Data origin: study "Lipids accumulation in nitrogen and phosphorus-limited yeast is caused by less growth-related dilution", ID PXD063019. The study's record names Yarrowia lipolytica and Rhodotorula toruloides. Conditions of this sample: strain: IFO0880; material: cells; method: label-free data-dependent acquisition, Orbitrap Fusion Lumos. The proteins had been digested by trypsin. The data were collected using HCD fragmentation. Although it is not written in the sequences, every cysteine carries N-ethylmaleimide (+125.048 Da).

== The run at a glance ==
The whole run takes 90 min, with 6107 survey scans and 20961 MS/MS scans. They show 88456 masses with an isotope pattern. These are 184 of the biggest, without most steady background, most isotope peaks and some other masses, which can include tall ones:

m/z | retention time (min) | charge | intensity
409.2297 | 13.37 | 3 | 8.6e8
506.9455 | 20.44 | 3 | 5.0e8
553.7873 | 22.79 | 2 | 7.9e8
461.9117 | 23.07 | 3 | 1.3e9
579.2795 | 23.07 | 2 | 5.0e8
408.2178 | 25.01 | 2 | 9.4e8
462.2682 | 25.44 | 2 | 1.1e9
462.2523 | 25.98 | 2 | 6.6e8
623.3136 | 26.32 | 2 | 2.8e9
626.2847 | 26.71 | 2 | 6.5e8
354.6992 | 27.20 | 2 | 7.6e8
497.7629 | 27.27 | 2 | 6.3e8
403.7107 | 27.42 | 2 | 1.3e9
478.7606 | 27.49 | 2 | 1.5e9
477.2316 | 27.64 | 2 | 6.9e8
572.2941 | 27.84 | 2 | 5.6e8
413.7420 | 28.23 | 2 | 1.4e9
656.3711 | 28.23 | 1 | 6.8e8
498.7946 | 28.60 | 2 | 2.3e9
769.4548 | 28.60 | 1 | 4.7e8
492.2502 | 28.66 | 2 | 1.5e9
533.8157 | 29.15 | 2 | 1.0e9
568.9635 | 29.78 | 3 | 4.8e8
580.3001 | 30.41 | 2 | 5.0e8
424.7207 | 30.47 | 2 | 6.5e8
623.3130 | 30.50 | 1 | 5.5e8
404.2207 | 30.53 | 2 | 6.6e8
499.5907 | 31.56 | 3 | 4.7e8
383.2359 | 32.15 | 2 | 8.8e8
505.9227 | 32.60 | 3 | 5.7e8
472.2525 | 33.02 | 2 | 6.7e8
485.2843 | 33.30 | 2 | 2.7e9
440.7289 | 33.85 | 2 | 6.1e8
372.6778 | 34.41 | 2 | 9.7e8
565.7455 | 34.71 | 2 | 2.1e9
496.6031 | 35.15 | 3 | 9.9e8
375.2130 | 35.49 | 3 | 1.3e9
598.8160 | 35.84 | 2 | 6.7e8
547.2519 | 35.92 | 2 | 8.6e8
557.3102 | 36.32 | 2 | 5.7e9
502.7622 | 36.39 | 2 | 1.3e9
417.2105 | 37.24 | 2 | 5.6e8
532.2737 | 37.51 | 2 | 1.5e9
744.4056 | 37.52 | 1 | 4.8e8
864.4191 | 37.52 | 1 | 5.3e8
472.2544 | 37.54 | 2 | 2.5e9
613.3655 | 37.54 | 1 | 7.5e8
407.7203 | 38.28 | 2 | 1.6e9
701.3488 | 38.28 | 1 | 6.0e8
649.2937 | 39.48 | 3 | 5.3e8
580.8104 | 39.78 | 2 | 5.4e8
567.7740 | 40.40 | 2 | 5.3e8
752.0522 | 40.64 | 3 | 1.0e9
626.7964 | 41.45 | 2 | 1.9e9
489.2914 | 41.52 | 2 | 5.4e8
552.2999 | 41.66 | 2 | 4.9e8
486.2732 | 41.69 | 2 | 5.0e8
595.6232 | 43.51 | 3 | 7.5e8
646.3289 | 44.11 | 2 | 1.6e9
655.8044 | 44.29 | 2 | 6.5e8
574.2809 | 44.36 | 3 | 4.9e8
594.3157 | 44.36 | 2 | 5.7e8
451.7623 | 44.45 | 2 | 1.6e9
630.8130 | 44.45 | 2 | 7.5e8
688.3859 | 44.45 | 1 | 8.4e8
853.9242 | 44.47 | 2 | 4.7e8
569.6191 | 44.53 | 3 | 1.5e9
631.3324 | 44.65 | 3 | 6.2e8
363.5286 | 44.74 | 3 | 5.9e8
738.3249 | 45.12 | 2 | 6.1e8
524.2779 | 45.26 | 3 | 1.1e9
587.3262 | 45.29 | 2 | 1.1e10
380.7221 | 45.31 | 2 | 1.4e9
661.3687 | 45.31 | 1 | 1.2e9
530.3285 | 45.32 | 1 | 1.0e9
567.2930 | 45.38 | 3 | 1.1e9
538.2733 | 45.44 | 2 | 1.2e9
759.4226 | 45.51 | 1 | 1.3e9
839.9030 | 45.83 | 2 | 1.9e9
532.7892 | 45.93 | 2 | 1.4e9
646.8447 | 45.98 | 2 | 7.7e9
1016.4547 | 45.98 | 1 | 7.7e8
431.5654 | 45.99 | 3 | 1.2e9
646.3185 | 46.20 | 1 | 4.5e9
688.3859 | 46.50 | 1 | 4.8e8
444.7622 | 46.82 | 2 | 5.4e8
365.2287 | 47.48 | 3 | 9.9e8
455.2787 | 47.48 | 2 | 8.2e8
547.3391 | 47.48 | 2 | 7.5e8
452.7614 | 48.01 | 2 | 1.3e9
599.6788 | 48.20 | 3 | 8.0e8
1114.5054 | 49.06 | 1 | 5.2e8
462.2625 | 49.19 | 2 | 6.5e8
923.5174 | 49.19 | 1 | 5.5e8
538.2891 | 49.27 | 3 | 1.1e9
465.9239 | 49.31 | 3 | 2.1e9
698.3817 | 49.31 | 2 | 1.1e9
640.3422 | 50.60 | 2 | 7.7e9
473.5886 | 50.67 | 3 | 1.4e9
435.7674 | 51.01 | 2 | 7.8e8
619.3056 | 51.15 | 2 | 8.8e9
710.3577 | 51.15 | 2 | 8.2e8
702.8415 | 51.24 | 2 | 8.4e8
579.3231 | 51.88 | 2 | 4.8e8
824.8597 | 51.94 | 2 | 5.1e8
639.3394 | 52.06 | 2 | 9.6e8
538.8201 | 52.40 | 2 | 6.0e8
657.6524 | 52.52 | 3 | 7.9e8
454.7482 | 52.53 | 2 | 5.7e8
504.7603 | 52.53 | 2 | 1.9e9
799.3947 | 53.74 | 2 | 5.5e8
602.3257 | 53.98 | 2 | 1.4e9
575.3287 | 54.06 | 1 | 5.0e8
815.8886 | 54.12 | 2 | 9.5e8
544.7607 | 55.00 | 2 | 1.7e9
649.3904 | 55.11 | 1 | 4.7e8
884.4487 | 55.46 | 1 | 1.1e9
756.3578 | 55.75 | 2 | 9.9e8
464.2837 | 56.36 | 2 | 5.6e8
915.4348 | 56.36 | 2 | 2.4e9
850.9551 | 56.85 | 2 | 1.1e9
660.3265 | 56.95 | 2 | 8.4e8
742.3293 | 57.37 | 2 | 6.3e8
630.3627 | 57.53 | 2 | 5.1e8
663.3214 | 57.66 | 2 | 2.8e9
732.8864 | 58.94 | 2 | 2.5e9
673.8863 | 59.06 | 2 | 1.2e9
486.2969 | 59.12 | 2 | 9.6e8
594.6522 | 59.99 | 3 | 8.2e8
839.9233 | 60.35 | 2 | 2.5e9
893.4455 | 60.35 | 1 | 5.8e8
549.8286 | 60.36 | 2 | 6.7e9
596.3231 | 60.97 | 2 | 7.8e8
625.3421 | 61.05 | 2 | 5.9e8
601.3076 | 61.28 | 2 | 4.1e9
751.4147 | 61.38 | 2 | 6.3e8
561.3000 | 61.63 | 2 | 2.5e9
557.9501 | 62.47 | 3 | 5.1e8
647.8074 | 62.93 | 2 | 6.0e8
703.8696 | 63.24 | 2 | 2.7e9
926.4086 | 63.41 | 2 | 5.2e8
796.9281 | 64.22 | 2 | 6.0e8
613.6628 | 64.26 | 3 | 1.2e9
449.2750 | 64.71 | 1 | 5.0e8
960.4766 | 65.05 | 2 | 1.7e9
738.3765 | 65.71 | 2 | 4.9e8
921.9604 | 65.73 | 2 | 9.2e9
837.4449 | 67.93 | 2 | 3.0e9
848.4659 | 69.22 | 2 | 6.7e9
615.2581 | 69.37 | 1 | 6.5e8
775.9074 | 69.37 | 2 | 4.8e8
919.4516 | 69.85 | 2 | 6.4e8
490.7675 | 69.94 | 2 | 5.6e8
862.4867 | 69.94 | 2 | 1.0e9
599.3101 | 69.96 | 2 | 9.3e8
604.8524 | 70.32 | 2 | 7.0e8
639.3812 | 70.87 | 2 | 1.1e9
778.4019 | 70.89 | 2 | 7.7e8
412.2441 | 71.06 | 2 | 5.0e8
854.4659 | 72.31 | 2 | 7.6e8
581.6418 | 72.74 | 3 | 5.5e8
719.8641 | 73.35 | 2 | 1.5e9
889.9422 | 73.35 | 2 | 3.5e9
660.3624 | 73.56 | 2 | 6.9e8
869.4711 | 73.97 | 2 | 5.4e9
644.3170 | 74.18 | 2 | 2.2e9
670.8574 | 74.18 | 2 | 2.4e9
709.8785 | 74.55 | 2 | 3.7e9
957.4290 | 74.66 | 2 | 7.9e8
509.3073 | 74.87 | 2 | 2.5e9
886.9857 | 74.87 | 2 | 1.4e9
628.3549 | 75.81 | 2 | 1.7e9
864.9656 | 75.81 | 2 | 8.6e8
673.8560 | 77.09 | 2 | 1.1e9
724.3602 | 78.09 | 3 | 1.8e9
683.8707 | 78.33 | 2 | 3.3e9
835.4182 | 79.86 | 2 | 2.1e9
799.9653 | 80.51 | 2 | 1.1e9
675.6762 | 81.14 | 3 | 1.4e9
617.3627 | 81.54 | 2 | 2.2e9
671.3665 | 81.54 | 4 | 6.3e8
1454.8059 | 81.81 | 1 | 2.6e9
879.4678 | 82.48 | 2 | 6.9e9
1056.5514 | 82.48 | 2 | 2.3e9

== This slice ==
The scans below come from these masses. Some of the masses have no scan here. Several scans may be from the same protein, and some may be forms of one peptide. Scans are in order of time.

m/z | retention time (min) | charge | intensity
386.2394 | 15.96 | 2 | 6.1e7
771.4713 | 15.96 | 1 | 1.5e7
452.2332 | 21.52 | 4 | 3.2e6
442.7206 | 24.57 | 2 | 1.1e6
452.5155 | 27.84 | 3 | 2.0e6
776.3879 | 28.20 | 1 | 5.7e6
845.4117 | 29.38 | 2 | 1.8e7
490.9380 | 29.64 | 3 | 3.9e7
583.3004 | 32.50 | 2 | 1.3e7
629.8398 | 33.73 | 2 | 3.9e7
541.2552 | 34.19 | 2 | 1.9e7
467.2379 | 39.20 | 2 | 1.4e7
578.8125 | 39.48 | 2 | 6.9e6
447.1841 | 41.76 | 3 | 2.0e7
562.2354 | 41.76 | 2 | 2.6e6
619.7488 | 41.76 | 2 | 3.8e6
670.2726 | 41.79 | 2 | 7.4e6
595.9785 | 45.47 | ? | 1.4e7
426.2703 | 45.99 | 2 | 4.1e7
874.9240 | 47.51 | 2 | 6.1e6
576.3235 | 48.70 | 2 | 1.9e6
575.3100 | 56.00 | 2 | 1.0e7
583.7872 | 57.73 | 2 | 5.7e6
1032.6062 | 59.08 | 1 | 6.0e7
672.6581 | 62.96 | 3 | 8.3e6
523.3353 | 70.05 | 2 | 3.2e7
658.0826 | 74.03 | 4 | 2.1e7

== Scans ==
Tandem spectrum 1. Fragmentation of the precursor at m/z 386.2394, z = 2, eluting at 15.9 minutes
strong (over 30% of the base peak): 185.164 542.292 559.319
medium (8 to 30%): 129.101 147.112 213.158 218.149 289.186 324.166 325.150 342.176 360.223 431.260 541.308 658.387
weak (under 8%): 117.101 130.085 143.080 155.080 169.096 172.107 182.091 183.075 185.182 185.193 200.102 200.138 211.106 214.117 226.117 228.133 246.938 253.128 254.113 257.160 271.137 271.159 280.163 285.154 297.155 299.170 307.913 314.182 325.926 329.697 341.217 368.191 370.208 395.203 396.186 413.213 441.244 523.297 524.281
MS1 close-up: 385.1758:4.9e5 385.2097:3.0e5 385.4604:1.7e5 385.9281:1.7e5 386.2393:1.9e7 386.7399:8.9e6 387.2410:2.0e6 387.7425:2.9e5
Possible sequences:
1. LVQAAAAK, 99%
Source protein: RHTO0S05e01002g1_1 (AAT19DRAFT_15054, A0A061AZX1)
Peaks accounted for: 185.164 is a2, 559.319 is y6, 542.292 is y6-NH3, 431.260 is y5, 658.387 is y7, 360.223 is y4, 213.158 is b2, 218.149 is y2, 289.186 is y3, 147.112 is y1, 342.176 is internal-QAAA, 129.101 is y1-H2O, 200.102 is internal-QA, 214.117 is internal-AAA, 271.137 is internal-QAA, 228.133 is internal-VQ, 130.085 is y1-NH3, 285.154 is internal-AAAA, 200.138 is y2-H2O, 329.697 is y7^2+, 143.080 is internal-AA, 299.170 is internal-VQA, 341.217 is b3, 172.107 is internal-QA-CO, 280.163 is y6^2+, 370.208 is internal-VQAA

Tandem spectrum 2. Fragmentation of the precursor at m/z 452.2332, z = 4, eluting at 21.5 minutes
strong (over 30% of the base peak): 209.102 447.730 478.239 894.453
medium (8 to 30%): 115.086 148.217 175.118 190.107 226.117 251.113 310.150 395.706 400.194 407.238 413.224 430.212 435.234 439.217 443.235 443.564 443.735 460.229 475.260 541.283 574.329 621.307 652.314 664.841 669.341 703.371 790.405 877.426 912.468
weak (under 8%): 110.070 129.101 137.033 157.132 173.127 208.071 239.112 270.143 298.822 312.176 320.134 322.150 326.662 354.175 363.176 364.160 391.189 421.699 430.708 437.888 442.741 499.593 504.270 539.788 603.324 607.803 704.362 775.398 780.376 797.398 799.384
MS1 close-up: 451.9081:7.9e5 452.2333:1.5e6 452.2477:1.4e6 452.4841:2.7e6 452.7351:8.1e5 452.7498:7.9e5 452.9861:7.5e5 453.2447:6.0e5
Possible sequences:
1. AHTPAPH[Oxidation]AIPQQQTHR, 65%
2. AHTPAP[Oxidation]HAIPQQQTHR, 10%
Source protein: FGENESH: predicted gene_2.115 protein (FGENESH: predicted gene_2.115, A0A0K3C992), if the peptide is right
Peaks accounted for (first sequence): 447.730 is y7^2+, 894.453 is y7, 209.102 is b2, 478.239 is b5, 310.150 is b3, 669.341 is y5, 460.229 is b5-H2O, 541.283 is y4, 413.224 is y3, 439.217 is y7-NH3^2+, 226.117 is internal-PQ, 435.234 is internal-PH[Oxidation]AI, 443.564 is y11^3+, 175.118 is y1, 790.405 is y14-H2O^2+, 912.468 is b9, 652.314 is y5-NH3, 400.194 is b8^2+, 251.113 is internal-PH[Oxidation], 664.841 is y11^2+, 877.426 is y7-NH3, 799.384 is b8, 391.189 is b8-H2O^2+, 110.070 is immonium H, 607.803 is y10-NH3^2+, 603.324 is internal-PAPH[Oxidation]AI, 322.150 is internal-APH[Oxidation], 797.398 is y6, 312.176 is y2, 504.270 is y8^2+, 270.143 is internal-TPA, 298.822 is y7^3+, 326.662 is y5-NH3^2+, 354.175 is internal-PQQ, 780.376 is y6-NH3, 499.593 is y13^3+, 239.112 is internal-HT, 539.788 is y9^2+

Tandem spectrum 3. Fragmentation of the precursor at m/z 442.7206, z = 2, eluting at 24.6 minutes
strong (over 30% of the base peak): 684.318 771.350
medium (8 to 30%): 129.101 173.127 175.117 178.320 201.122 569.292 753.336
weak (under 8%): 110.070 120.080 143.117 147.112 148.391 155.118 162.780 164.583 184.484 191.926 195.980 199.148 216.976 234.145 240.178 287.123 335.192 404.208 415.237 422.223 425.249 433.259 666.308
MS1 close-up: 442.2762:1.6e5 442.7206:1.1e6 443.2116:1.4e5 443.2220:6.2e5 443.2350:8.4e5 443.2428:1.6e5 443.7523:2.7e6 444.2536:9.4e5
Possible sequences:
1. LSDFSTSK, 99%
Source protein: FGENESH: predicted gene_2.115 protein (FGENESH: predicted gene_2.115, A0A0K3C992)
Peaks accounted for: 771.350 is y7, 684.318 is y6, 173.127 is a2, 569.292 is y5, 201.122 is b2, 753.336 is y7-H2O, 129.101 is y1-H2O, 335.192 is y3, 234.145 is y2, 422.223 is y4, 666.308 is y6-H2O, 147.112 is y1, 120.080 is immonium F

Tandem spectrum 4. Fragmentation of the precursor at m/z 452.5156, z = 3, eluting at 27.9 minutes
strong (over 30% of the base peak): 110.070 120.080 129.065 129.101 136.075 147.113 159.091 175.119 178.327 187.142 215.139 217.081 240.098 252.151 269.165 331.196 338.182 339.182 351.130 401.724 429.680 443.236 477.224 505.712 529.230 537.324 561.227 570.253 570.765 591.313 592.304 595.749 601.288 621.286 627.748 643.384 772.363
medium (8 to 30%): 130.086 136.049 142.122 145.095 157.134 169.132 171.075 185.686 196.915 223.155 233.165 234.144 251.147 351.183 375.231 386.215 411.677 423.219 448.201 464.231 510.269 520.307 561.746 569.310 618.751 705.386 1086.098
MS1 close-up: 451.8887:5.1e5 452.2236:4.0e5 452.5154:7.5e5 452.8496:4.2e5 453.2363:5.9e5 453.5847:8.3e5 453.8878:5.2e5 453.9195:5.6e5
Possible sequences:
1. TDEDM[Oxidation]FHSMAR, 99%
Source protein: FGENESH: predicted gene_2.115 protein (FGENESH: predicted gene_2.115, A0A0K3C992)
Peaks accounted for: 110.070 is immonium H, 120.080 is immonium F, 601.288 is y5, 561.227 is y9-H2O^2+, 175.119 is y1, 217.081 is b2, 627.748 is y10^2+, 595.749 is y10-CH4SO^2+, 505.712 is y8^2+, 464.231 is y4, 448.201 is y7^2+, 618.751 is y10-H2O^2+

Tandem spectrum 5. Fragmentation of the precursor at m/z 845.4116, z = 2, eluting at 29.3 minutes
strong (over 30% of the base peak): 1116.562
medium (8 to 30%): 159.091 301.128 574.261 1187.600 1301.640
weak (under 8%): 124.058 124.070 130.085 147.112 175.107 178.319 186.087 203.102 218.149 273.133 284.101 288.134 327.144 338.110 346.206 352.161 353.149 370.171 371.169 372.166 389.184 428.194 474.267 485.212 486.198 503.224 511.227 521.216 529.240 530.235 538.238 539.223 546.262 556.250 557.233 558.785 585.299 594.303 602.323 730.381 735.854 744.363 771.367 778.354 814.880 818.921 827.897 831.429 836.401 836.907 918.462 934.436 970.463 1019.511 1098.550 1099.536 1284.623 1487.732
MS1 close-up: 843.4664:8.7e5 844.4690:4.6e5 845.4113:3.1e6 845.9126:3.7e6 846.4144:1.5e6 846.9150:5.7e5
Possible sequences:
1. TTWNAPTSTQQQQAK, 99%
Source protein: BY PROTMAP: gi|472588572|gb|EMS26044.1| paired amphipathic helix protein Sin3a [Rhodosporidium toruloides NP11] gi|647396361|emb|CDR38474.1| RHTO0S03e09912g1_1 [Rhodosporidium toruloides] (FGENESH: predicted gene_1.462, A0A0K3CBT2)
Peaks accounted for: 1116.562 is y10, 1187.600 is y11, 159.091 is immonium W, 1301.640 is y12, 574.261 is b5, 301.128 is internal-WN, 558.785 is y10^2+, 918.462 is y8, 371.169 is b3-H2O, 556.250 is b5-H2O, 744.363 is y13^2+, 1019.511 is y9, 594.303 is y11^2+, 831.429 is y7, 372.166 is internal-WNA, 503.224 is b4, 1098.550 is y10-H2O, 557.233 is b5-NH3, 1099.536 is y10-NH3, 346.206 is y3, 602.323 is y5, 474.267 is y4, 730.381 is y6, 836.907 is prec-NH3^2+, 735.854 is y13-NH3^2+, 485.212 is b4-H2O, 218.149 is y2, 585.299 is y5-NH3, 203.102 is b2, 1487.732 is y13, 288.134 is internal-TW, 389.184 is b3, 1284.623 is y12-NH3, 486.198 is b4-NH3, 147.112 is y1, 546.262 is a5, 186.087 is internal-NA, 130.085 is y1-NH3, 175.107 is a2, 273.133 is internal-WN-CO, 836.401 is prec-H2O^2+

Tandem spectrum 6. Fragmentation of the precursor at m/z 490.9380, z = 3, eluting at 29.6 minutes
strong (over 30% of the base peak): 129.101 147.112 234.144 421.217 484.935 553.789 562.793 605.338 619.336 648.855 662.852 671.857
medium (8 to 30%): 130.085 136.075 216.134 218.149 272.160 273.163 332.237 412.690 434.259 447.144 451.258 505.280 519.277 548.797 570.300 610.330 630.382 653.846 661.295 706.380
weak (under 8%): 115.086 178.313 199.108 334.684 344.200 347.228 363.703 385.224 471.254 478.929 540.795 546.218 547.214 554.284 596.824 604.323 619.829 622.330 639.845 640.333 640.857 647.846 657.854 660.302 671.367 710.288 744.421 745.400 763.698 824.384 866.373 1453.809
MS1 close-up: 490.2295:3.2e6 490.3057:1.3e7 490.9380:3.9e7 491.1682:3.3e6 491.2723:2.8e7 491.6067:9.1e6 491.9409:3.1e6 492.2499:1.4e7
Possible sequences:
1. RANLDRDPVSLSK, 99%
Source protein: Proteophosphoglycan ppg4 (FGENESH: predicted gene_1.732, A0A0K3CCI4)
Peaks accounted for: 662.852 is b12^2+, 619.336 is b11^2+, 421.217 is b7^2+, 562.793 is b10^2+, 129.101 is y1-H2O, 484.935 is prec-H2O^3+, 147.112 is y1, 553.789 is b10-H2O^2+, 234.144 is y2, 130.085 is y1-NH3, 653.846 is b12-H2O^2+, 570.300 is b5, 519.277 is b9^2+, 630.382 is y6, 451.258 is y8^2+, 610.330 is b11-H2O^2+, 434.259 is y4, 216.134 is y2-H2O, 554.284 is b10-NH3^2+, 363.703 is b6^2+, 657.854 is y12^2+, 622.330 is y11^2+, 347.228 is y3

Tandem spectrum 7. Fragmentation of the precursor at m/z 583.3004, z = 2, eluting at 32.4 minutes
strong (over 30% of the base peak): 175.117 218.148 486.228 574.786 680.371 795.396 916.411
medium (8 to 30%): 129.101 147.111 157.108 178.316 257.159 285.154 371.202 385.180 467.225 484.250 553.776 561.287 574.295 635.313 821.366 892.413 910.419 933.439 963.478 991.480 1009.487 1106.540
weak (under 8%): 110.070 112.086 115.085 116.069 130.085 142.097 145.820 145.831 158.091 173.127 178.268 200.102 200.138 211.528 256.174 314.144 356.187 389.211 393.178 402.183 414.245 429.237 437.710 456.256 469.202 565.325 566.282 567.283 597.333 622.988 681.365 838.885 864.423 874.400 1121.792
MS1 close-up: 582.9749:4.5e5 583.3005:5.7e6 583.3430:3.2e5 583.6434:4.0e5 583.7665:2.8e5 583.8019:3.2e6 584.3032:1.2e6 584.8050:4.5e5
Possible sequences:
1. RVN[Deamidated]DFSTAVR, 99%
Source protein: Cytochrome c oxidase subunit 6, mitochondrial (RHTO0S_19e02300g, A0A061BFE8)
Peaks accounted for: 574.786 is prec-NH3^2+, 680.371 is y6, 486.228 is b4, 175.117 is y1, 795.396 is y7, 371.202 is b3, 892.413 is b8, 991.480 is b9, 574.295 is prec-H2O^2+, 1009.487 is y9, 963.478 is a9, 910.419 is y8, 257.159 is y2-NH3, 821.366 is b7, 157.108 is y1-H2O, 864.423 is a8, 874.400 is b8-H2O, 112.086 is immonium R-NH3, 158.091 is y1-NH3, 469.202 is b4-NH3, 256.174 is b2, 437.710 is b8-H2O^2+, 402.183 is b7-H2O^2+, 429.237 is y4-NH3

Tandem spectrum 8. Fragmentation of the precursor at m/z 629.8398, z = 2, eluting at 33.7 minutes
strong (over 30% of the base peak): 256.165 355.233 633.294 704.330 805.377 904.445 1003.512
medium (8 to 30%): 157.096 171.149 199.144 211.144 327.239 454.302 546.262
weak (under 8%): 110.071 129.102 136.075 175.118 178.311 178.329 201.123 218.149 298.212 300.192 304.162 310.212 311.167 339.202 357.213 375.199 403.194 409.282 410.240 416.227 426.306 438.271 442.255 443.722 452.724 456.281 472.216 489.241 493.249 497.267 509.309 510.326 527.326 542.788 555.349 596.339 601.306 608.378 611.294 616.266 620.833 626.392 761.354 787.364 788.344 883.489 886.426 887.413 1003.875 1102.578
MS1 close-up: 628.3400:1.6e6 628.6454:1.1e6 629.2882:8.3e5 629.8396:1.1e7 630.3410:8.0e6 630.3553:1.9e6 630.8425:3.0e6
Possible sequences:
1. GVVVVTASGNAER, 99%
Source protein: RHTO0S06e04368g1_1 (RHTO0S_06e04368g, A0A061B210)
Peaks accounted for: 805.377 is y8, 904.445 is y9, 256.165 is b3, 704.330 is y7, 633.294 is y6, 1003.512 is y10, 355.233 is b4, 546.262 is y5, 171.149 is internal-VV-CO, 327.239 is a4, 454.302 is b5, 157.096 is b2, 199.144 is internal-VV, 129.102 is a2, 1102.578 is y11, 175.118 is y1, 555.349 is b6, 426.306 is a5, 787.364 is y8-H2O, 620.833 is prec-H2O^2+, 298.212 is internal-VVV, 608.378 is b7-H2O, 542.788 is y11-H2O^2+, 489.241 is y4, 788.344 is y8-NH3, 887.413 is y9-NH3, 472.216 is y4-NH3, 201.123 is internal-VT, 452.724 is y9^2+, 626.392 is b7, 443.722 is y9-H2O^2+, 375.199 is y3, 616.266 is y6-NH3, 304.162 is y2, 300.192 is internal-VVT, 403.194 is y8^2+

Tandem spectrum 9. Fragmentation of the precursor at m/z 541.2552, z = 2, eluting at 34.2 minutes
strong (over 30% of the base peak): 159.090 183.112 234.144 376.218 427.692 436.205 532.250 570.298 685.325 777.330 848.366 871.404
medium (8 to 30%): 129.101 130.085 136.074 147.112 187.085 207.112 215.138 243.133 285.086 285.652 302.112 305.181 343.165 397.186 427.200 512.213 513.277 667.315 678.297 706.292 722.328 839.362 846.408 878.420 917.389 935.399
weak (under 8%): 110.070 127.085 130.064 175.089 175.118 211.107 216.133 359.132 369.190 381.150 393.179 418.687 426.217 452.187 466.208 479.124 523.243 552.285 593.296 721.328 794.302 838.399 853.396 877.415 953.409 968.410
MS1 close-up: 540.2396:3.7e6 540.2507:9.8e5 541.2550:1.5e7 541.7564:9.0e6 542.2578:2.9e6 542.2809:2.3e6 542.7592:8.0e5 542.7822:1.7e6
Possible sequences:
1. [Gln->pyro-Glu]-QVWDGHAASK, 99%
Source protein: RHTO0S04e07690g1_1 (RHTO0S_04e07690g, A0A061AY60)
Peaks accounted for: 436.205 is y8^2+, 685.325 is y7, 159.090 is immonium W, 570.298 is y6, 427.692 is y8-NH3^2+, 532.250 is prec-H2O^2+, 376.218 is y4, 234.144 is y2, 848.366 is b8, 183.112 is a2, 871.404 is y8, 777.330 is b7, 706.292 is b6, 305.181 is y3, 147.112 is y1, 302.112 is internal-WD, 343.165 is y7^2+, 397.186 is b3, 129.101 is y1-H2O, 678.297 is a6, 513.277 is y5, 935.399 is b9, 917.389 is b9-H2O, 130.085 is y1-NH3, 285.652 is y6^2+, 427.200 is y8-H2O^2+, 512.213 is b4, 667.315 is y7-H2O, 216.133 is y2-H2O, 110.070 is immonium H, 369.190 is a3, 381.150 is internal-DGHA, 211.107 is b2, 552.285 is y6-H2O, 853.396 is y8-H2O, 359.132 is internal-WDG

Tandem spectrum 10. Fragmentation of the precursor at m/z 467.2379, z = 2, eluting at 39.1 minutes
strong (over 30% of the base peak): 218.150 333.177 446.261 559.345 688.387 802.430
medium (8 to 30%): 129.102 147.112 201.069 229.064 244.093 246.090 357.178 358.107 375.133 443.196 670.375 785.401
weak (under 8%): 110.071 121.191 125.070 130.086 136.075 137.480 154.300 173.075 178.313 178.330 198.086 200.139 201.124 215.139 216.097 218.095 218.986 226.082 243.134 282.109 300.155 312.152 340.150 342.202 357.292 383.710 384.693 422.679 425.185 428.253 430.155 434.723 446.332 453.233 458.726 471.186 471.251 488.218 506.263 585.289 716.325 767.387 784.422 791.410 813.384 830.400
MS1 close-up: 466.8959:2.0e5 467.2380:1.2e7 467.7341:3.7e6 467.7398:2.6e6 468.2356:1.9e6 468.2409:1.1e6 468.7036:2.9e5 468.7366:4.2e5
Possible sequences:
1. MNELLDAK, 99%
Source protein: FGENESH: predicted gene_4.100 protein (FGENESH: predicted gene_4.100, A0A0K3CC39)
Peaks accounted for: 802.430 is y7, 688.387 is y6, 218.150 is y2, 446.261 is y4, 559.345 is y5, 333.177 is y3, 246.090 is b2, 785.401 is y7-NH3, 375.133 is b3, 229.064 is b2-NH3, 147.112 is y1, 244.093 is internal-NE, 670.375 is y6-H2O, 358.107 is b3-NH3, 129.102 is y1-H2O, 357.178 is internal-NEL, 458.726 is prec-NH3^2+, 200.139 is y2-H2O, 488.218 is b4, 471.186 is b4-NH3, 218.095 is a2, 342.202 is internal-LLD, 243.134 is internal-EL, 130.086 is y1-NH3, 216.097 is internal-NE-CO, 201.124 is y2-NH3, 784.422 is y7-H2O, 226.082 is internal-NE-H2O, 300.155 is internal-LDA, 428.253 is y4-H2O, 716.325 is b6, 215.139 is internal-EL-CO

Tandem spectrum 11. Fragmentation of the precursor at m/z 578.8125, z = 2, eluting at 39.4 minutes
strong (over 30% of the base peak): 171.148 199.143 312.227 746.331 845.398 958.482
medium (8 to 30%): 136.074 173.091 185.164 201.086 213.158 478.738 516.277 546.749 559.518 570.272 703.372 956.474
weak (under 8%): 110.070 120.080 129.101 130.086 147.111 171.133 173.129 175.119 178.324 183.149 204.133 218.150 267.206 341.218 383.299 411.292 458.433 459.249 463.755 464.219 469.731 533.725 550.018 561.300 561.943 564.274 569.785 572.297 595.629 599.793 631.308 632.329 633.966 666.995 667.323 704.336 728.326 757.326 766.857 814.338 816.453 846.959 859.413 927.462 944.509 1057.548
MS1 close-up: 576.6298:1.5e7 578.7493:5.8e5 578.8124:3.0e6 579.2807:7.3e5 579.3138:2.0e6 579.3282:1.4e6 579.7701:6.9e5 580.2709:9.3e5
Possible sequences:
1. VVLVN[Deamidated]DGPSAGK, 99%
Source protein: RHTO0S05e01002g1_1 (AAT19DRAFT_15054, A0A061AZX1)
Peaks accounted for: 746.331 is y8, 958.482 is y10, 199.143 is b2, 845.398 is y9, 171.148 is a2, 312.227 is b3, 185.164 is internal-VL-CO, 516.277 is y6, 213.158 is internal-VL, 147.111 is y1, 383.299 is a4, 631.308 is y7, 204.133 is y2, 130.086 is y1-NH3, 129.101 is y1-H2O, 728.326 is y8-H2O, 1057.548 is y11, 411.292 is b4, 459.249 is y5

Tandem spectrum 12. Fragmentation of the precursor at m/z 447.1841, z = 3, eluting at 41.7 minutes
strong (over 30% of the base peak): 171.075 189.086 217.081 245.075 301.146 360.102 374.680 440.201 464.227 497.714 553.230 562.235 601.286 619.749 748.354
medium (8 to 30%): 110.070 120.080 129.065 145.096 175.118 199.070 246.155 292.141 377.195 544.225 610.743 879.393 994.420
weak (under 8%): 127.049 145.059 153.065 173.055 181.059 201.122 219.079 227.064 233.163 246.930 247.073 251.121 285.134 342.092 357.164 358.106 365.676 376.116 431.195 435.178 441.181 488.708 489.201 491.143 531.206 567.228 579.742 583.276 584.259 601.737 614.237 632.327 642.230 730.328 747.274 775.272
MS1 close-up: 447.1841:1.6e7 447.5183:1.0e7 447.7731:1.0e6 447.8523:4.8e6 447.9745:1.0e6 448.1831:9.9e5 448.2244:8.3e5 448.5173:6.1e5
Relative to scan 4, this peptide measures about 15.99 Da lighter. Shared peaks include scan 4's b2, y1, y4 and y5. Moved by the same mass, divided by the ion's charge: that scan's y7^2+ to 440.201, y8^2+ to 497.714, y10^2+ to 619.749.
Possible sequences:
1. TDEDMFHSMAR, 99%
Source protein: FGENESH: predicted gene_2.115 protein (FGENESH: predicted gene_2.115, A0A0K3C992)
Peaks accounted for: 619.749 is y10^2+, 601.286 is y5, 464.227 is y4, 553.230 is y9-H2O^2+, 562.235 is y9^2+, 748.354 is y6, 497.714 is y8^2+, 217.081 is b2, 301.146 is y5^2+, 360.102 is internal-DED, 440.201 is y7^2+, 189.086 is a2, 245.075 is internal-DE, 374.680 is y6^2+, 110.070 is immonium H, 610.743 is y10-H2O^2+, 994.420 is y8, 120.080 is immonium F, 879.393 is y7, 175.118 is y1, 377.195 is y3, 199.070 is b2-H2O, 246.155 is y2, 292.141 is y5-H2O^2+, 219.079 is internal-SM, 285.134 is internal-FH, 376.116 is internal-EDM, 488.708 is y8-H2O^2+, 227.064 is internal-DE-H2O, 365.676 is y6-H2O^2+, 583.276 is y5-H2O, 491.143 is internal-DEDM, 358.106 is internal-EDM-H2O, 247.073 is internal-DM, 342.092 is internal-DED-H2O, 431.195 is y7-H2O^2+, 489.201 is y8-NH3^2+, 441.181 is prec-H2O^3+, 584.259 is y5-NH3

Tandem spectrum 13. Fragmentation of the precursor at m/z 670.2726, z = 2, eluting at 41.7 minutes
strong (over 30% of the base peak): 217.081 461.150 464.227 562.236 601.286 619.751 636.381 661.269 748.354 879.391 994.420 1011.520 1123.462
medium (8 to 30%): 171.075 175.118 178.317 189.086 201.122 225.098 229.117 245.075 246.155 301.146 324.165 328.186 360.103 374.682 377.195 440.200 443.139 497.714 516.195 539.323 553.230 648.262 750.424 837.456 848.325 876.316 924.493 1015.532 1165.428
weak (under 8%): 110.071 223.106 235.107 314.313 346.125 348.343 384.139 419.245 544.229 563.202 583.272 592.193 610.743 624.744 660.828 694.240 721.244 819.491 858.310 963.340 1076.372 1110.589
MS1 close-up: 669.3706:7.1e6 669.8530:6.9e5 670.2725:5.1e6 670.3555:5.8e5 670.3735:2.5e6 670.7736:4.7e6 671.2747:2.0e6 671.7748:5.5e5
The same neutral mass as scan 12, in a different charge state and at about the same time. Shared peaks include that scan's y6, y6^2+, y7, y7^2+, y8, y8^2+, y9^2+ and y10^2+.
Possible sequences:
1. TDEDMFHSMAR, 99%
Source protein: FGENESH: predicted gene_2.115 protein (FGENESH: predicted gene_2.115, A0A0K3C992)
Peaks accounted for: 601.286 is y5, 748.354 is y6, 562.236 is y9^2+, 464.227 is y4, 661.269 is prec-H2O^2+, 217.081 is b2, 994.420 is y8, 1123.462 is y9, 879.391 is y7, 461.150 is b4, 619.751 is y10^2+, 497.714 is y8^2+, 553.230 is y9-H2O^2+, 175.118 is y1, 377.195 is y3, 876.316 is b7, 440.200 is y7^2+, 189.086 is a2, 225.098 is internal-HS, 246.155 is y2, 374.682 is y6^2+, 245.075 is internal-DE, 360.103 is internal-DED, 301.146 is y5^2+, 1165.428 is b10, 443.139 is b4-H2O, 848.325 is a7, 858.310 is b7-H2O, 346.125 is b3, 1076.372 is b9-H2O, 110.071 is immonium H, 592.193 is b5, 963.340 is b8, 721.244 is b6-H2O, 583.272 is y5-H2O, 610.743 is y10-H2O^2+
Probable second peptide in the scan: DLVSSSNPPPVAR, charge 2, m/z 669.85; its peaks: 229.117 is b2, 328.186 is b3, 636.381 is y6, 750.424 is y7, 837.456 is y8, 924.493 is y9, 1011.520 is y10, 1110.589 is y11

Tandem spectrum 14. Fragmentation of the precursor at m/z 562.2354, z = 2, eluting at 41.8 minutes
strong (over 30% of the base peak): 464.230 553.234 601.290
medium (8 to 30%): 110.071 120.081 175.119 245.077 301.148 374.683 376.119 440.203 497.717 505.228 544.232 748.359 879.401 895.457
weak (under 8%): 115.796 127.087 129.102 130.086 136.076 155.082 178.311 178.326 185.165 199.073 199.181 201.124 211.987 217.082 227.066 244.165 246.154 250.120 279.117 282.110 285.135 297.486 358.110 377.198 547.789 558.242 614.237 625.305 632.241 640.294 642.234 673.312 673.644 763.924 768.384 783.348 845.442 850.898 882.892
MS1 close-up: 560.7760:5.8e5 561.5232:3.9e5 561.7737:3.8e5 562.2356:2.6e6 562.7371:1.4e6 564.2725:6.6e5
Relative to scan 12, this peptide measures about 216.07 Da lighter. The two peak together, so the shorter may have broken off the longer in the ion source. The peaks in common include scan 12's y4, y5, y5^2+, y6, y6^2+, y7, y7^2+ and y8^2+.
Possible sequences:
1. EDMFHSMAR, 99%
Source protein: FGENESH: predicted gene_2.115 protein (FGENESH: predicted gene_2.115, A0A0K3C992)
Peaks accounted for: 553.234 is prec-H2O^2+, 601.290 is y5, 464.230 is y4, 748.359 is y6, 440.203 is y7^2+, 245.077 is b2, 301.148 is y5^2+, 110.071 is immonium H, 376.119 is b3, 879.401 is y7, 175.119 is y1, 497.717 is y8^2+, 374.683 is y6^2+, 120.081 is immonium F, 377.198 is y3, 227.066 is b2-H2O, 358.110 is b3-H2O, 246.154 is y2, 285.135 is internal-FH, 217.082 is a2, 642.234 is b5-H2O, 279.117 is internal-MF

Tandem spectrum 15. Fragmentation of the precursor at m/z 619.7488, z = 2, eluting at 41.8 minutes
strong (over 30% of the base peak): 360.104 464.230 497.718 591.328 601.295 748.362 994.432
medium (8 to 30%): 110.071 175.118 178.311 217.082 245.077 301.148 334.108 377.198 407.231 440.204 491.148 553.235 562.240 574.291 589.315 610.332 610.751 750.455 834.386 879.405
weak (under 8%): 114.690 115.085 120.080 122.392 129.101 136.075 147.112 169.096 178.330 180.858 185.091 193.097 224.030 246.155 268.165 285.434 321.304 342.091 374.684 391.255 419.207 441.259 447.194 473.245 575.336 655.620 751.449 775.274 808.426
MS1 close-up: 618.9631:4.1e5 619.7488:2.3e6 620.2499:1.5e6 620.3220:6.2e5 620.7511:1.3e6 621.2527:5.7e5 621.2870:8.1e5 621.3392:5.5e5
Against scan 12, this peptide measures about 101.05 Da lighter. The two peak together, so the shorter may have broken off the longer in the ion source. The peaks in common include scan 12's y5^2+, y6, y6^2+, y7, y7^2+, y8, y8^2+ and y9^2+.
Possible sequences:
1. DEDMFHSMAR, 99%
Source protein: FGENESH: predicted gene_2.115 protein (FGENESH: predicted gene_2.115, A0A0K3C992)
Peaks accounted for: 601.295 is y5, 360.104 is b3, 748.362 is y6, 464.230 is y4, 497.718 is y8^2+, 994.432 is y8, 610.751 is prec-H2O^2+, 562.240 is y9^2+, 245.077 is b2, 879.405 is y7, 217.082 is a2, 175.118 is y1, 553.235 is y9-H2O^2+, 440.204 is y7^2+, 491.148 is b4, 301.148 is y5^2+, 110.071 is immonium H, 377.198 is y3, 775.274 is b6, 120.080 is immonium F, 246.155 is y2, 342.091 is b3-H2O, 374.684 is y6^2+

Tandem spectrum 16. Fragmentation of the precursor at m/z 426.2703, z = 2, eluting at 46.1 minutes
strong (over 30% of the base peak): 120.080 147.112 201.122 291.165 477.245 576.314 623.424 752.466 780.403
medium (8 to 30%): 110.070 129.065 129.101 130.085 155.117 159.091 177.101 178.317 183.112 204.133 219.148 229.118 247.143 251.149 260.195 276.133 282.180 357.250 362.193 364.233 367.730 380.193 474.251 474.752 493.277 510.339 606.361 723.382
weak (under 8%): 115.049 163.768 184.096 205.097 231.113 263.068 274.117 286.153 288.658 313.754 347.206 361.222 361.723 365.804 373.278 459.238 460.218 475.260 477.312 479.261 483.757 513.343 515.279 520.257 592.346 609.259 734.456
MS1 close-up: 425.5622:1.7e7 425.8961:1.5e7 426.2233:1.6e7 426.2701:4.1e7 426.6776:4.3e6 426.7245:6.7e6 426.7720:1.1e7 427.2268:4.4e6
Possible sequences:
1. VELHLLK, 99%
Source protein: BY PROTMAP: gi|472588572|gb|EMS26044.1| paired amphipathic helix protein Sin3a [Rhodosporidium toruloides NP11] gi|647396361|emb|CDR38474.1| RHTO0S03e09912g1_1 [Rhodosporidium toruloides] (FGENESH: predicted gene_1.462, A0A0K3CBT2)
Peaks accounted for: 623.424 is y5, 201.122 is a2, 752.466 is y6, 147.112 is y1, 229.118 is b2, 129.101 is y1-H2O, 130.085 is y1-NH3, 364.233 is internal-LHL, 510.339 is y4, 110.070 is immonium H, 367.730 is y6-H2O^2+, 493.277 is internal-ELHL, 380.193 is internal-ELH, 260.195 is y2, 479.261 is b4, 592.346 is b5, 373.278 is y3, 734.456 is y6-H2O
Probable second peptide in the scan: AGFVWSGK, charge 2, m/z 426.22; its peaks: 129.065 is b2, 204.133 is y2, 276.133 is b3, 291.165 is y3, 477.245 is y4, 576.314 is y5, 723.382 is y6, 780.403 is y7

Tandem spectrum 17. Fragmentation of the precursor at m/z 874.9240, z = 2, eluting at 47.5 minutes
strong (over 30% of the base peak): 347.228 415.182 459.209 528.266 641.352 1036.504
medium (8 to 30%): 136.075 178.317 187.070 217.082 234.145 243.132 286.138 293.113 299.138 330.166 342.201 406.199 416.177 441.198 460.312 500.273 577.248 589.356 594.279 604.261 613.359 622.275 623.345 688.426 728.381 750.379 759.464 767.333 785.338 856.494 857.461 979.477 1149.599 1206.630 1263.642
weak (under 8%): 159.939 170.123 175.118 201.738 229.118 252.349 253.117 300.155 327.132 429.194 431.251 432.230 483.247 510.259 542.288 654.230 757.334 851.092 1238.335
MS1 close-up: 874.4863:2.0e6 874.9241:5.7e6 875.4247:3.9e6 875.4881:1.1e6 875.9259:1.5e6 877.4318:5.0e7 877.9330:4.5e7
Possible sequences:
1. LGGEEGGLGGTAPSVYER, 90%
Source protein: BY PROTMAP: gi|472588572|gb|EMS26044.1| paired amphipathic helix protein Sin3a [Rhodosporidium toruloides NP11] gi|647396361|emb|CDR38474.1| RHTO0S03e09912g1_1 [Rhodosporidium toruloides] (FGENESH: predicted gene_1.462, A0A0K3CBT2)
Peaks accounted for: 1036.504 is y10, 1263.642 is y13, 750.379 is y6, 979.477 is y9, 1206.630 is y12, 136.075 is immonium Y, 1149.599 is y11, 175.118 is y1

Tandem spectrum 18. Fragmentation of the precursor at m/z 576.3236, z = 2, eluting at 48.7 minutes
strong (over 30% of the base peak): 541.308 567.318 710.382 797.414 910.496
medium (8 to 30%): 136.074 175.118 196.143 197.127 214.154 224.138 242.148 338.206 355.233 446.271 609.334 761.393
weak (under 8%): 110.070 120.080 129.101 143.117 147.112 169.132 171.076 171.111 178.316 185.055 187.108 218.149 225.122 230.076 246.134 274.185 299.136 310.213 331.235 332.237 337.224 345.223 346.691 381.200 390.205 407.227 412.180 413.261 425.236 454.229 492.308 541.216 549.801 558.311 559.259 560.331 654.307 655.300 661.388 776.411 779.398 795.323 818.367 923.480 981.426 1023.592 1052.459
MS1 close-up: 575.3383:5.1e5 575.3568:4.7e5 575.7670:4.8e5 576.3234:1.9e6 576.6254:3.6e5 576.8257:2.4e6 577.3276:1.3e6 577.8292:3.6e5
Possible sequences:
1. QLLSTYTAVR, 99%
Source protein: Proteophosphoglycan ppg4 (FGENESH: predicted gene_1.732, A0A0K3CCI4)
Peaks accounted for: 567.318 is prec-H2O^2+, 910.496 is y8, 797.414 is y7, 710.382 is y6, 214.154 is a2, 609.334 is y5, 242.148 is b2, 224.138 is b2-H2O, 136.074 is immonium Y, 355.233 is b3, 446.271 is y4, 175.118 is y1, 338.206 is b3-NH3, 143.117 is internal-AV-CO, 337.224 is b3-H2O, 171.111 is internal-AV, 345.223 is y3, 425.236 is b4-NH3, 779.398 is y7-H2O, 225.122 is b2-NH3, 390.205 is y7-H2O^2+, 274.185 is y2, 346.691 is y6-H2O^2+

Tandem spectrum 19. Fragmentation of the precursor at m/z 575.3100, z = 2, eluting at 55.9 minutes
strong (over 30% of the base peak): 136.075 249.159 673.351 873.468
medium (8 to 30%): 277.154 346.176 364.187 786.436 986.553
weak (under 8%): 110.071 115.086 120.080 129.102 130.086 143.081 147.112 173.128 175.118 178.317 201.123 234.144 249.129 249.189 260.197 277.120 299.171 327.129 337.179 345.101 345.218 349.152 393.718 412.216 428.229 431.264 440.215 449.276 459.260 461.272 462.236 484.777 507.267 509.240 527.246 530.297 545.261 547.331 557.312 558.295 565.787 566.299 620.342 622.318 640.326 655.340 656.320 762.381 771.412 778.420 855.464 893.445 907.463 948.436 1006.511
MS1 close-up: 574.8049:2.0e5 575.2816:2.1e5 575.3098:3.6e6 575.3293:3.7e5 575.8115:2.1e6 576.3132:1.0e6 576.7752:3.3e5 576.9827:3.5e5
Possible sequences:
1. YLSLPDNISK, 99%
Source protein: FGENESH: predicted gene_2.115 protein (FGENESH: predicted gene_2.115, A0A0K3C992)
Peaks accounted for: 873.468 is y8, 673.351 is y6, 249.159 is a2, 136.075 is immonium Y, 277.154 is b2, 364.187 is b3, 346.176 is b3-H2O, 786.436 is y7, 986.553 is y9, 440.215 is internal-LPDN, 173.128 is internal-LS-CO, 459.260 is b4-H2O, 327.129 is internal-PDN, 337.179 is y6^2+, 566.299 is prec-H2O^2+, 461.272 is y4, 234.144 is y2, 201.123 is internal-LS, 527.246 is internal-PDNIS, 558.295 is y5-H2O, 655.340 is y6-H2O, 656.320 is y6-NH3, 129.102 is y1-H2O, 484.777 is y9-H2O^2+, 855.464 is y8-H2O, 147.112 is y1, 130.086 is y1-NH3, 393.718 is y7^2+, 428.229 is y8-H2O^2+

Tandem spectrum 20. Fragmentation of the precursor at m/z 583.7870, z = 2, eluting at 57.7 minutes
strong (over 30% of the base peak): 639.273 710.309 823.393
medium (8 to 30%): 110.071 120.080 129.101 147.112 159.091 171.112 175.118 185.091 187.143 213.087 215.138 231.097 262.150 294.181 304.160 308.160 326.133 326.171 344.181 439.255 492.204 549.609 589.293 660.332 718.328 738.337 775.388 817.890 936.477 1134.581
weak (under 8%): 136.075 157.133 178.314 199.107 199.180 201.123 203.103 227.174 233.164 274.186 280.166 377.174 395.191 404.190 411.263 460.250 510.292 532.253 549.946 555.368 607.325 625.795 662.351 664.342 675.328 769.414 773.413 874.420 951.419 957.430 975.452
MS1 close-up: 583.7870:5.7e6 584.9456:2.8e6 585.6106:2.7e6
Possible sequences:
1. ETILAFDDSR, 99%
Source protein: ubiquitinyl hydrolase 1 (FGENESH: predicted gene_2.633, A0A0K3C9Q1)
Peaks accounted for: 710.309 is y6, 823.393 is y7, 639.273 is y5, 262.150 is y2, 326.171 is b3-H2O, 936.477 is y8, 213.087 is b2-H2O, 120.080 is immonium F, 439.255 is b4-H2O, 492.204 is y4, 344.181 is b3, 231.097 is b2, 175.118 is y1, 187.143 is internal-TI-CO, 215.138 is internal-TI, 199.180 is internal-IL-CO, 203.103 is a2, 510.292 is b5-H2O, 377.174 is y3, 227.174 is internal-IL

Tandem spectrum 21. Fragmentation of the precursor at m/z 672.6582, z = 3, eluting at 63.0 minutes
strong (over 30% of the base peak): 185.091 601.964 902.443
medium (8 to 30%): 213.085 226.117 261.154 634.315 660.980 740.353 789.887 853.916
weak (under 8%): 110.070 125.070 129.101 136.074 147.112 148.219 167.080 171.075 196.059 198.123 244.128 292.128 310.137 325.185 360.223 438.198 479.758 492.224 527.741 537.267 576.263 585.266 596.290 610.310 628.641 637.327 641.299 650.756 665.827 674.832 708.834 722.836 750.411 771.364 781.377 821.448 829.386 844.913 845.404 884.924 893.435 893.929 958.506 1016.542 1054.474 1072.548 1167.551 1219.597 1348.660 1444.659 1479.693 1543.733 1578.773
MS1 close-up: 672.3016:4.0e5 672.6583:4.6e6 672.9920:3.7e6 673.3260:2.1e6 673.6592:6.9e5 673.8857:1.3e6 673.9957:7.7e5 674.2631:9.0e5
Possible sequences:
1. DPPQVMEFNHAINYVNK, 99%
Source protein: BY PROTMAP: gi|472588572|gb|EMS26044.1| paired amphipathic helix protein Sin3a [Rhodosporidium toruloides NP11] gi|647396361|emb|CDR38474.1| RHTO0S03e09912g1_1 [Rhodosporidium toruloides] (FGENESH: predicted gene_1.462, A0A0K3CBT2)
Peaks accounted for: 902.443 is y15^2+, 185.091 is a2, 601.964 is y15^3+, 634.315 is y16^3+, 789.887 is y13^2+, 740.353 is y12^2+, 213.085 is b2, 226.117 is internal-PQ, 853.916 is y14^2+, 261.154 is y2, 845.404 is y14-NH3^2+, 893.929 is y15-NH3^2+, 821.448 is y7, 750.411 is y6, 325.185 is internal-PQV, 129.101 is y1-H2O, 637.327 is y5, 1072.548 is y9, 893.435 is y15-H2O^2+, 1479.693 is y12, 310.137 is b3, 1348.660 is y11, 1578.773 is y13, 438.198 is b4, 136.074 is immonium Y, 110.070 is immonium H, 674.832 is y11^2+, 958.506 is y8, 292.128 is b3-H2O, 147.112 is y1, 479.758 is y8^2+, 610.310 is y10^2+, 844.913 is y14-H2O^2+, 537.267 is b5, 360.223 is y3, 244.128 is y2-NH3, 665.827 is y11-H2O^2+, 585.266 is internal-PQVME, 781.377 is y13-NH3^2+, 198.123 is internal-PQ-CO

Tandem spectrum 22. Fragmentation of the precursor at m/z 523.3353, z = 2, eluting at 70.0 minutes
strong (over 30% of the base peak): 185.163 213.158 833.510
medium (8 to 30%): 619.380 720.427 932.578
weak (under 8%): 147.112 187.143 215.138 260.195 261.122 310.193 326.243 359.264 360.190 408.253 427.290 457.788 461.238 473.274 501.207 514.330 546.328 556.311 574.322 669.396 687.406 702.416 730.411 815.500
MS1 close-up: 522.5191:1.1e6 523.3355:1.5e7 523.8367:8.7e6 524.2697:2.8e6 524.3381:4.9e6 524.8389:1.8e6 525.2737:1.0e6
Possible sequences:
1. LVLTPYVLK, 99%
Source protein: RHTO0S05e01002g1_1 (AAT19DRAFT_15054, A0A061AZX1)
Peaks accounted for: 833.510 is y7, 185.163 is a2, 213.158 is b2, 619.380 is y5, 720.427 is y6, 932.578 is y8, 815.500 is y7-H2O, 215.138 is internal-LT, 360.190 is internal-PYV, 326.243 is b3, 514.330 is prec-H2O^2+, 457.788 is y8-H2O^2+, 310.193 is y5^2+, 408.253 is y7-H2O^2+, 687.406 is b6, 187.143 is internal-LT-CO, 473.274 is internal-PYVL, 260.195 is y2, 427.290 is b4, 359.264 is y3, 147.112 is y1, 261.122 is internal-PY, 669.396 is b6-H2O, 461.238 is internal-TPYV, 702.416 is y6-H2O

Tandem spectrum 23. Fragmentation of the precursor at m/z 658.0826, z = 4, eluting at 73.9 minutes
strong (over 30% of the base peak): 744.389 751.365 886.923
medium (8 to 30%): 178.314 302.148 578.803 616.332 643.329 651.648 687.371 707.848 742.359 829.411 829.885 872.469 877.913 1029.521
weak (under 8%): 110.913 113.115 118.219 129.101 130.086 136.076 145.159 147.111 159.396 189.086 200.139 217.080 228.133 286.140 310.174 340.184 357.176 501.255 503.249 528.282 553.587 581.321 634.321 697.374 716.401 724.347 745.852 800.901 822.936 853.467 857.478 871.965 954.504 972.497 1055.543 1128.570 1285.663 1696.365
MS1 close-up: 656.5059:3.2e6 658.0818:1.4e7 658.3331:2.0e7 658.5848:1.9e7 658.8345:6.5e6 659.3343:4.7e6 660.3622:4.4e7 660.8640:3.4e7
Possible sequences: not identified

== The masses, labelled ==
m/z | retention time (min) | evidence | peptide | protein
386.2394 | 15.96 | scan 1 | LVQAAAAK | RHTO0S05e01002g1_1 (A0A061AZX1)
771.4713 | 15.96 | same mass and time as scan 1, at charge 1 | LVQAAAAK | RHTO0S05e01002g1_1 (A0A061AZX1)
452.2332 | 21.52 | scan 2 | AHTPAPH[Oxidation]AIPQQQTHR (uncertain) | FGENESH: predicted gene_2.115 protein (A0A0K3C992), if the peptide is right
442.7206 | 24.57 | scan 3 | LSDFSTSK | FGENESH: predicted gene_2.115 protein (A0A0K3C992)
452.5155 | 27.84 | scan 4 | TDEDM[Oxidation]FHSMAR | FGENESH: predicted gene_2.115 protein (A0A0K3C992)
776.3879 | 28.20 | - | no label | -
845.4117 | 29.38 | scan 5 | TTWNAPTSTQQQQAK | BY PROTMAP: gi|472588572|gb|EMS26044.1| paired amphipathic helix protein Sin3a [Rhodosporidium toruloides NP11] gi|647396361|emb|CDR38474.1| RHTO0S03e09912g1_1 [Rhodosporidium toruloides] (A0A0K3CBT2)
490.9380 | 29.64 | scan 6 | RANLDRDPVSLSK | Proteophosphoglycan ppg4 (A0A0K3CCI4)
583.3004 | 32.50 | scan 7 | RVN[Deamidated]DFSTAVR | Cytochrome c oxidase subunit 6, mitochondrial (A0A061BFE8)
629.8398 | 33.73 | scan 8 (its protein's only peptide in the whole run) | GVVVVTASGNAER | RHTO0S06e04368g1_1 (A0A061B210) (rests on one peptide)
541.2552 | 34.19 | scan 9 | [Gln->pyro-Glu]-QVWDGHAASK | RHTO0S04e07690g1_1 (A0A061AY60)
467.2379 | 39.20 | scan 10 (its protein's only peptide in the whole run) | MNELLDAK | FGENESH: predicted gene_4.100 protein (A0A0K3CC39) (rests on one peptide)
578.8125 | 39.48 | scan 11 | VVLVN[Deamidated]DGPSAGK | RHTO0S05e01002g1_1 (A0A061AZX1)
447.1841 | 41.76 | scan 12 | TDEDMFHSMAR | FGENESH: predicted gene_2.115 protein (A0A0K3C992)
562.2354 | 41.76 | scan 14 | EDMFHSMAR | FGENESH: predicted gene_2.115 protein (A0A0K3C992)
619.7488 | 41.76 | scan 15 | DEDMFHSMAR | FGENESH: predicted gene_2.115 protein (A0A0K3C992)
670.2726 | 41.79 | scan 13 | TDEDMFHSMAR | FGENESH: predicted gene_2.115 protein (A0A0K3C992)
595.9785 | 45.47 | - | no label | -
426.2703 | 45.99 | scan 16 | VELHLLK | BY PROTMAP: gi|472588572|gb|EMS26044.1| paired amphipathic helix protein Sin3a [Rhodosporidium toruloides NP11] gi|647396361|emb|CDR38474.1| RHTO0S03e09912g1_1 [Rhodosporidium toruloides] (A0A0K3CBT2)
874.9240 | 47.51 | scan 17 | LGGEEGGLGGTAPSVYER | BY PROTMAP: gi|472588572|gb|EMS26044.1| paired amphipathic helix protein Sin3a [Rhodosporidium toruloides NP11] gi|647396361|emb|CDR38474.1| RHTO0S03e09912g1_1 [Rhodosporidium toruloides] (A0A0K3CBT2)
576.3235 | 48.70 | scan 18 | QLLSTYTAVR | Proteophosphoglycan ppg4 (A0A0K3CCI4)
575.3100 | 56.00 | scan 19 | YLSLPDNISK | FGENESH: predicted gene_2.115 protein (A0A0K3C992)
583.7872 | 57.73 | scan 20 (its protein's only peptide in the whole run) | ETILAFDDSR | ubiquitinyl hydrolase 1 (A0A0K3C9Q1) (rests on one peptide)
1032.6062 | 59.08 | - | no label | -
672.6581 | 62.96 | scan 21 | DPPQVMEFNHAINYVNK | BY PROTMAP: gi|472588572|gb|EMS26044.1| paired amphipathic helix protein Sin3a [Rhodosporidium toruloides NP11] gi|647396361|emb|CDR38474.1| RHTO0S03e09912g1_1 [Rhodosporidium toruloides] (A0A0K3CBT2)
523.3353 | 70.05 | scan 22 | LVLTPYVLK | RHTO0S05e01002g1_1 (A0A061AZX1)
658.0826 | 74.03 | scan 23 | no label | -

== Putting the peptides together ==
- Scans 1, 11 and 22: 3 peptides of RHTO0S05e01002g1_1 (AAT19DRAFT_15054, A0A061AZX1). These scans cover residues 15-26, 58-66 and 126-133 of its 138 residues.
- Scans 3, 4, 12, 13, 14, 15 and 19: 5 peptides of FGENESH: predicted gene_2.115 protein (FGENESH: predicted gene_2.115, A0A0K3C992). These scans cover residues 326-335, 912-922 and 1016-1023 of its 1024 residues. Scan 2 may belong here too.
- Scans 5, 16, 17 and 21: 4 peptides of BY PROTMAP: gi|472588572|gb|EMS26044.1| paired amphipathic helix protein Sin3a [Rhodosporidium toruloides NP11] gi|647396361|emb|CDR38474.1| RHTO0S03e09912g1_1 [Rhodosporidium toruloides] (FGENESH: predicted gene_1.462, A0A0K3CBT2). These scans cover residues 255-269, 359-375, 677-683 and 783-800 of its 1487 residues.
- Scans 6 and 18: 2 peptides of Proteophosphoglycan ppg4 (FGENESH: predicted gene_1.732, A0A0K3CCI4). These scans cover residues 571-580 and 1023-1035 of its 1587 residues.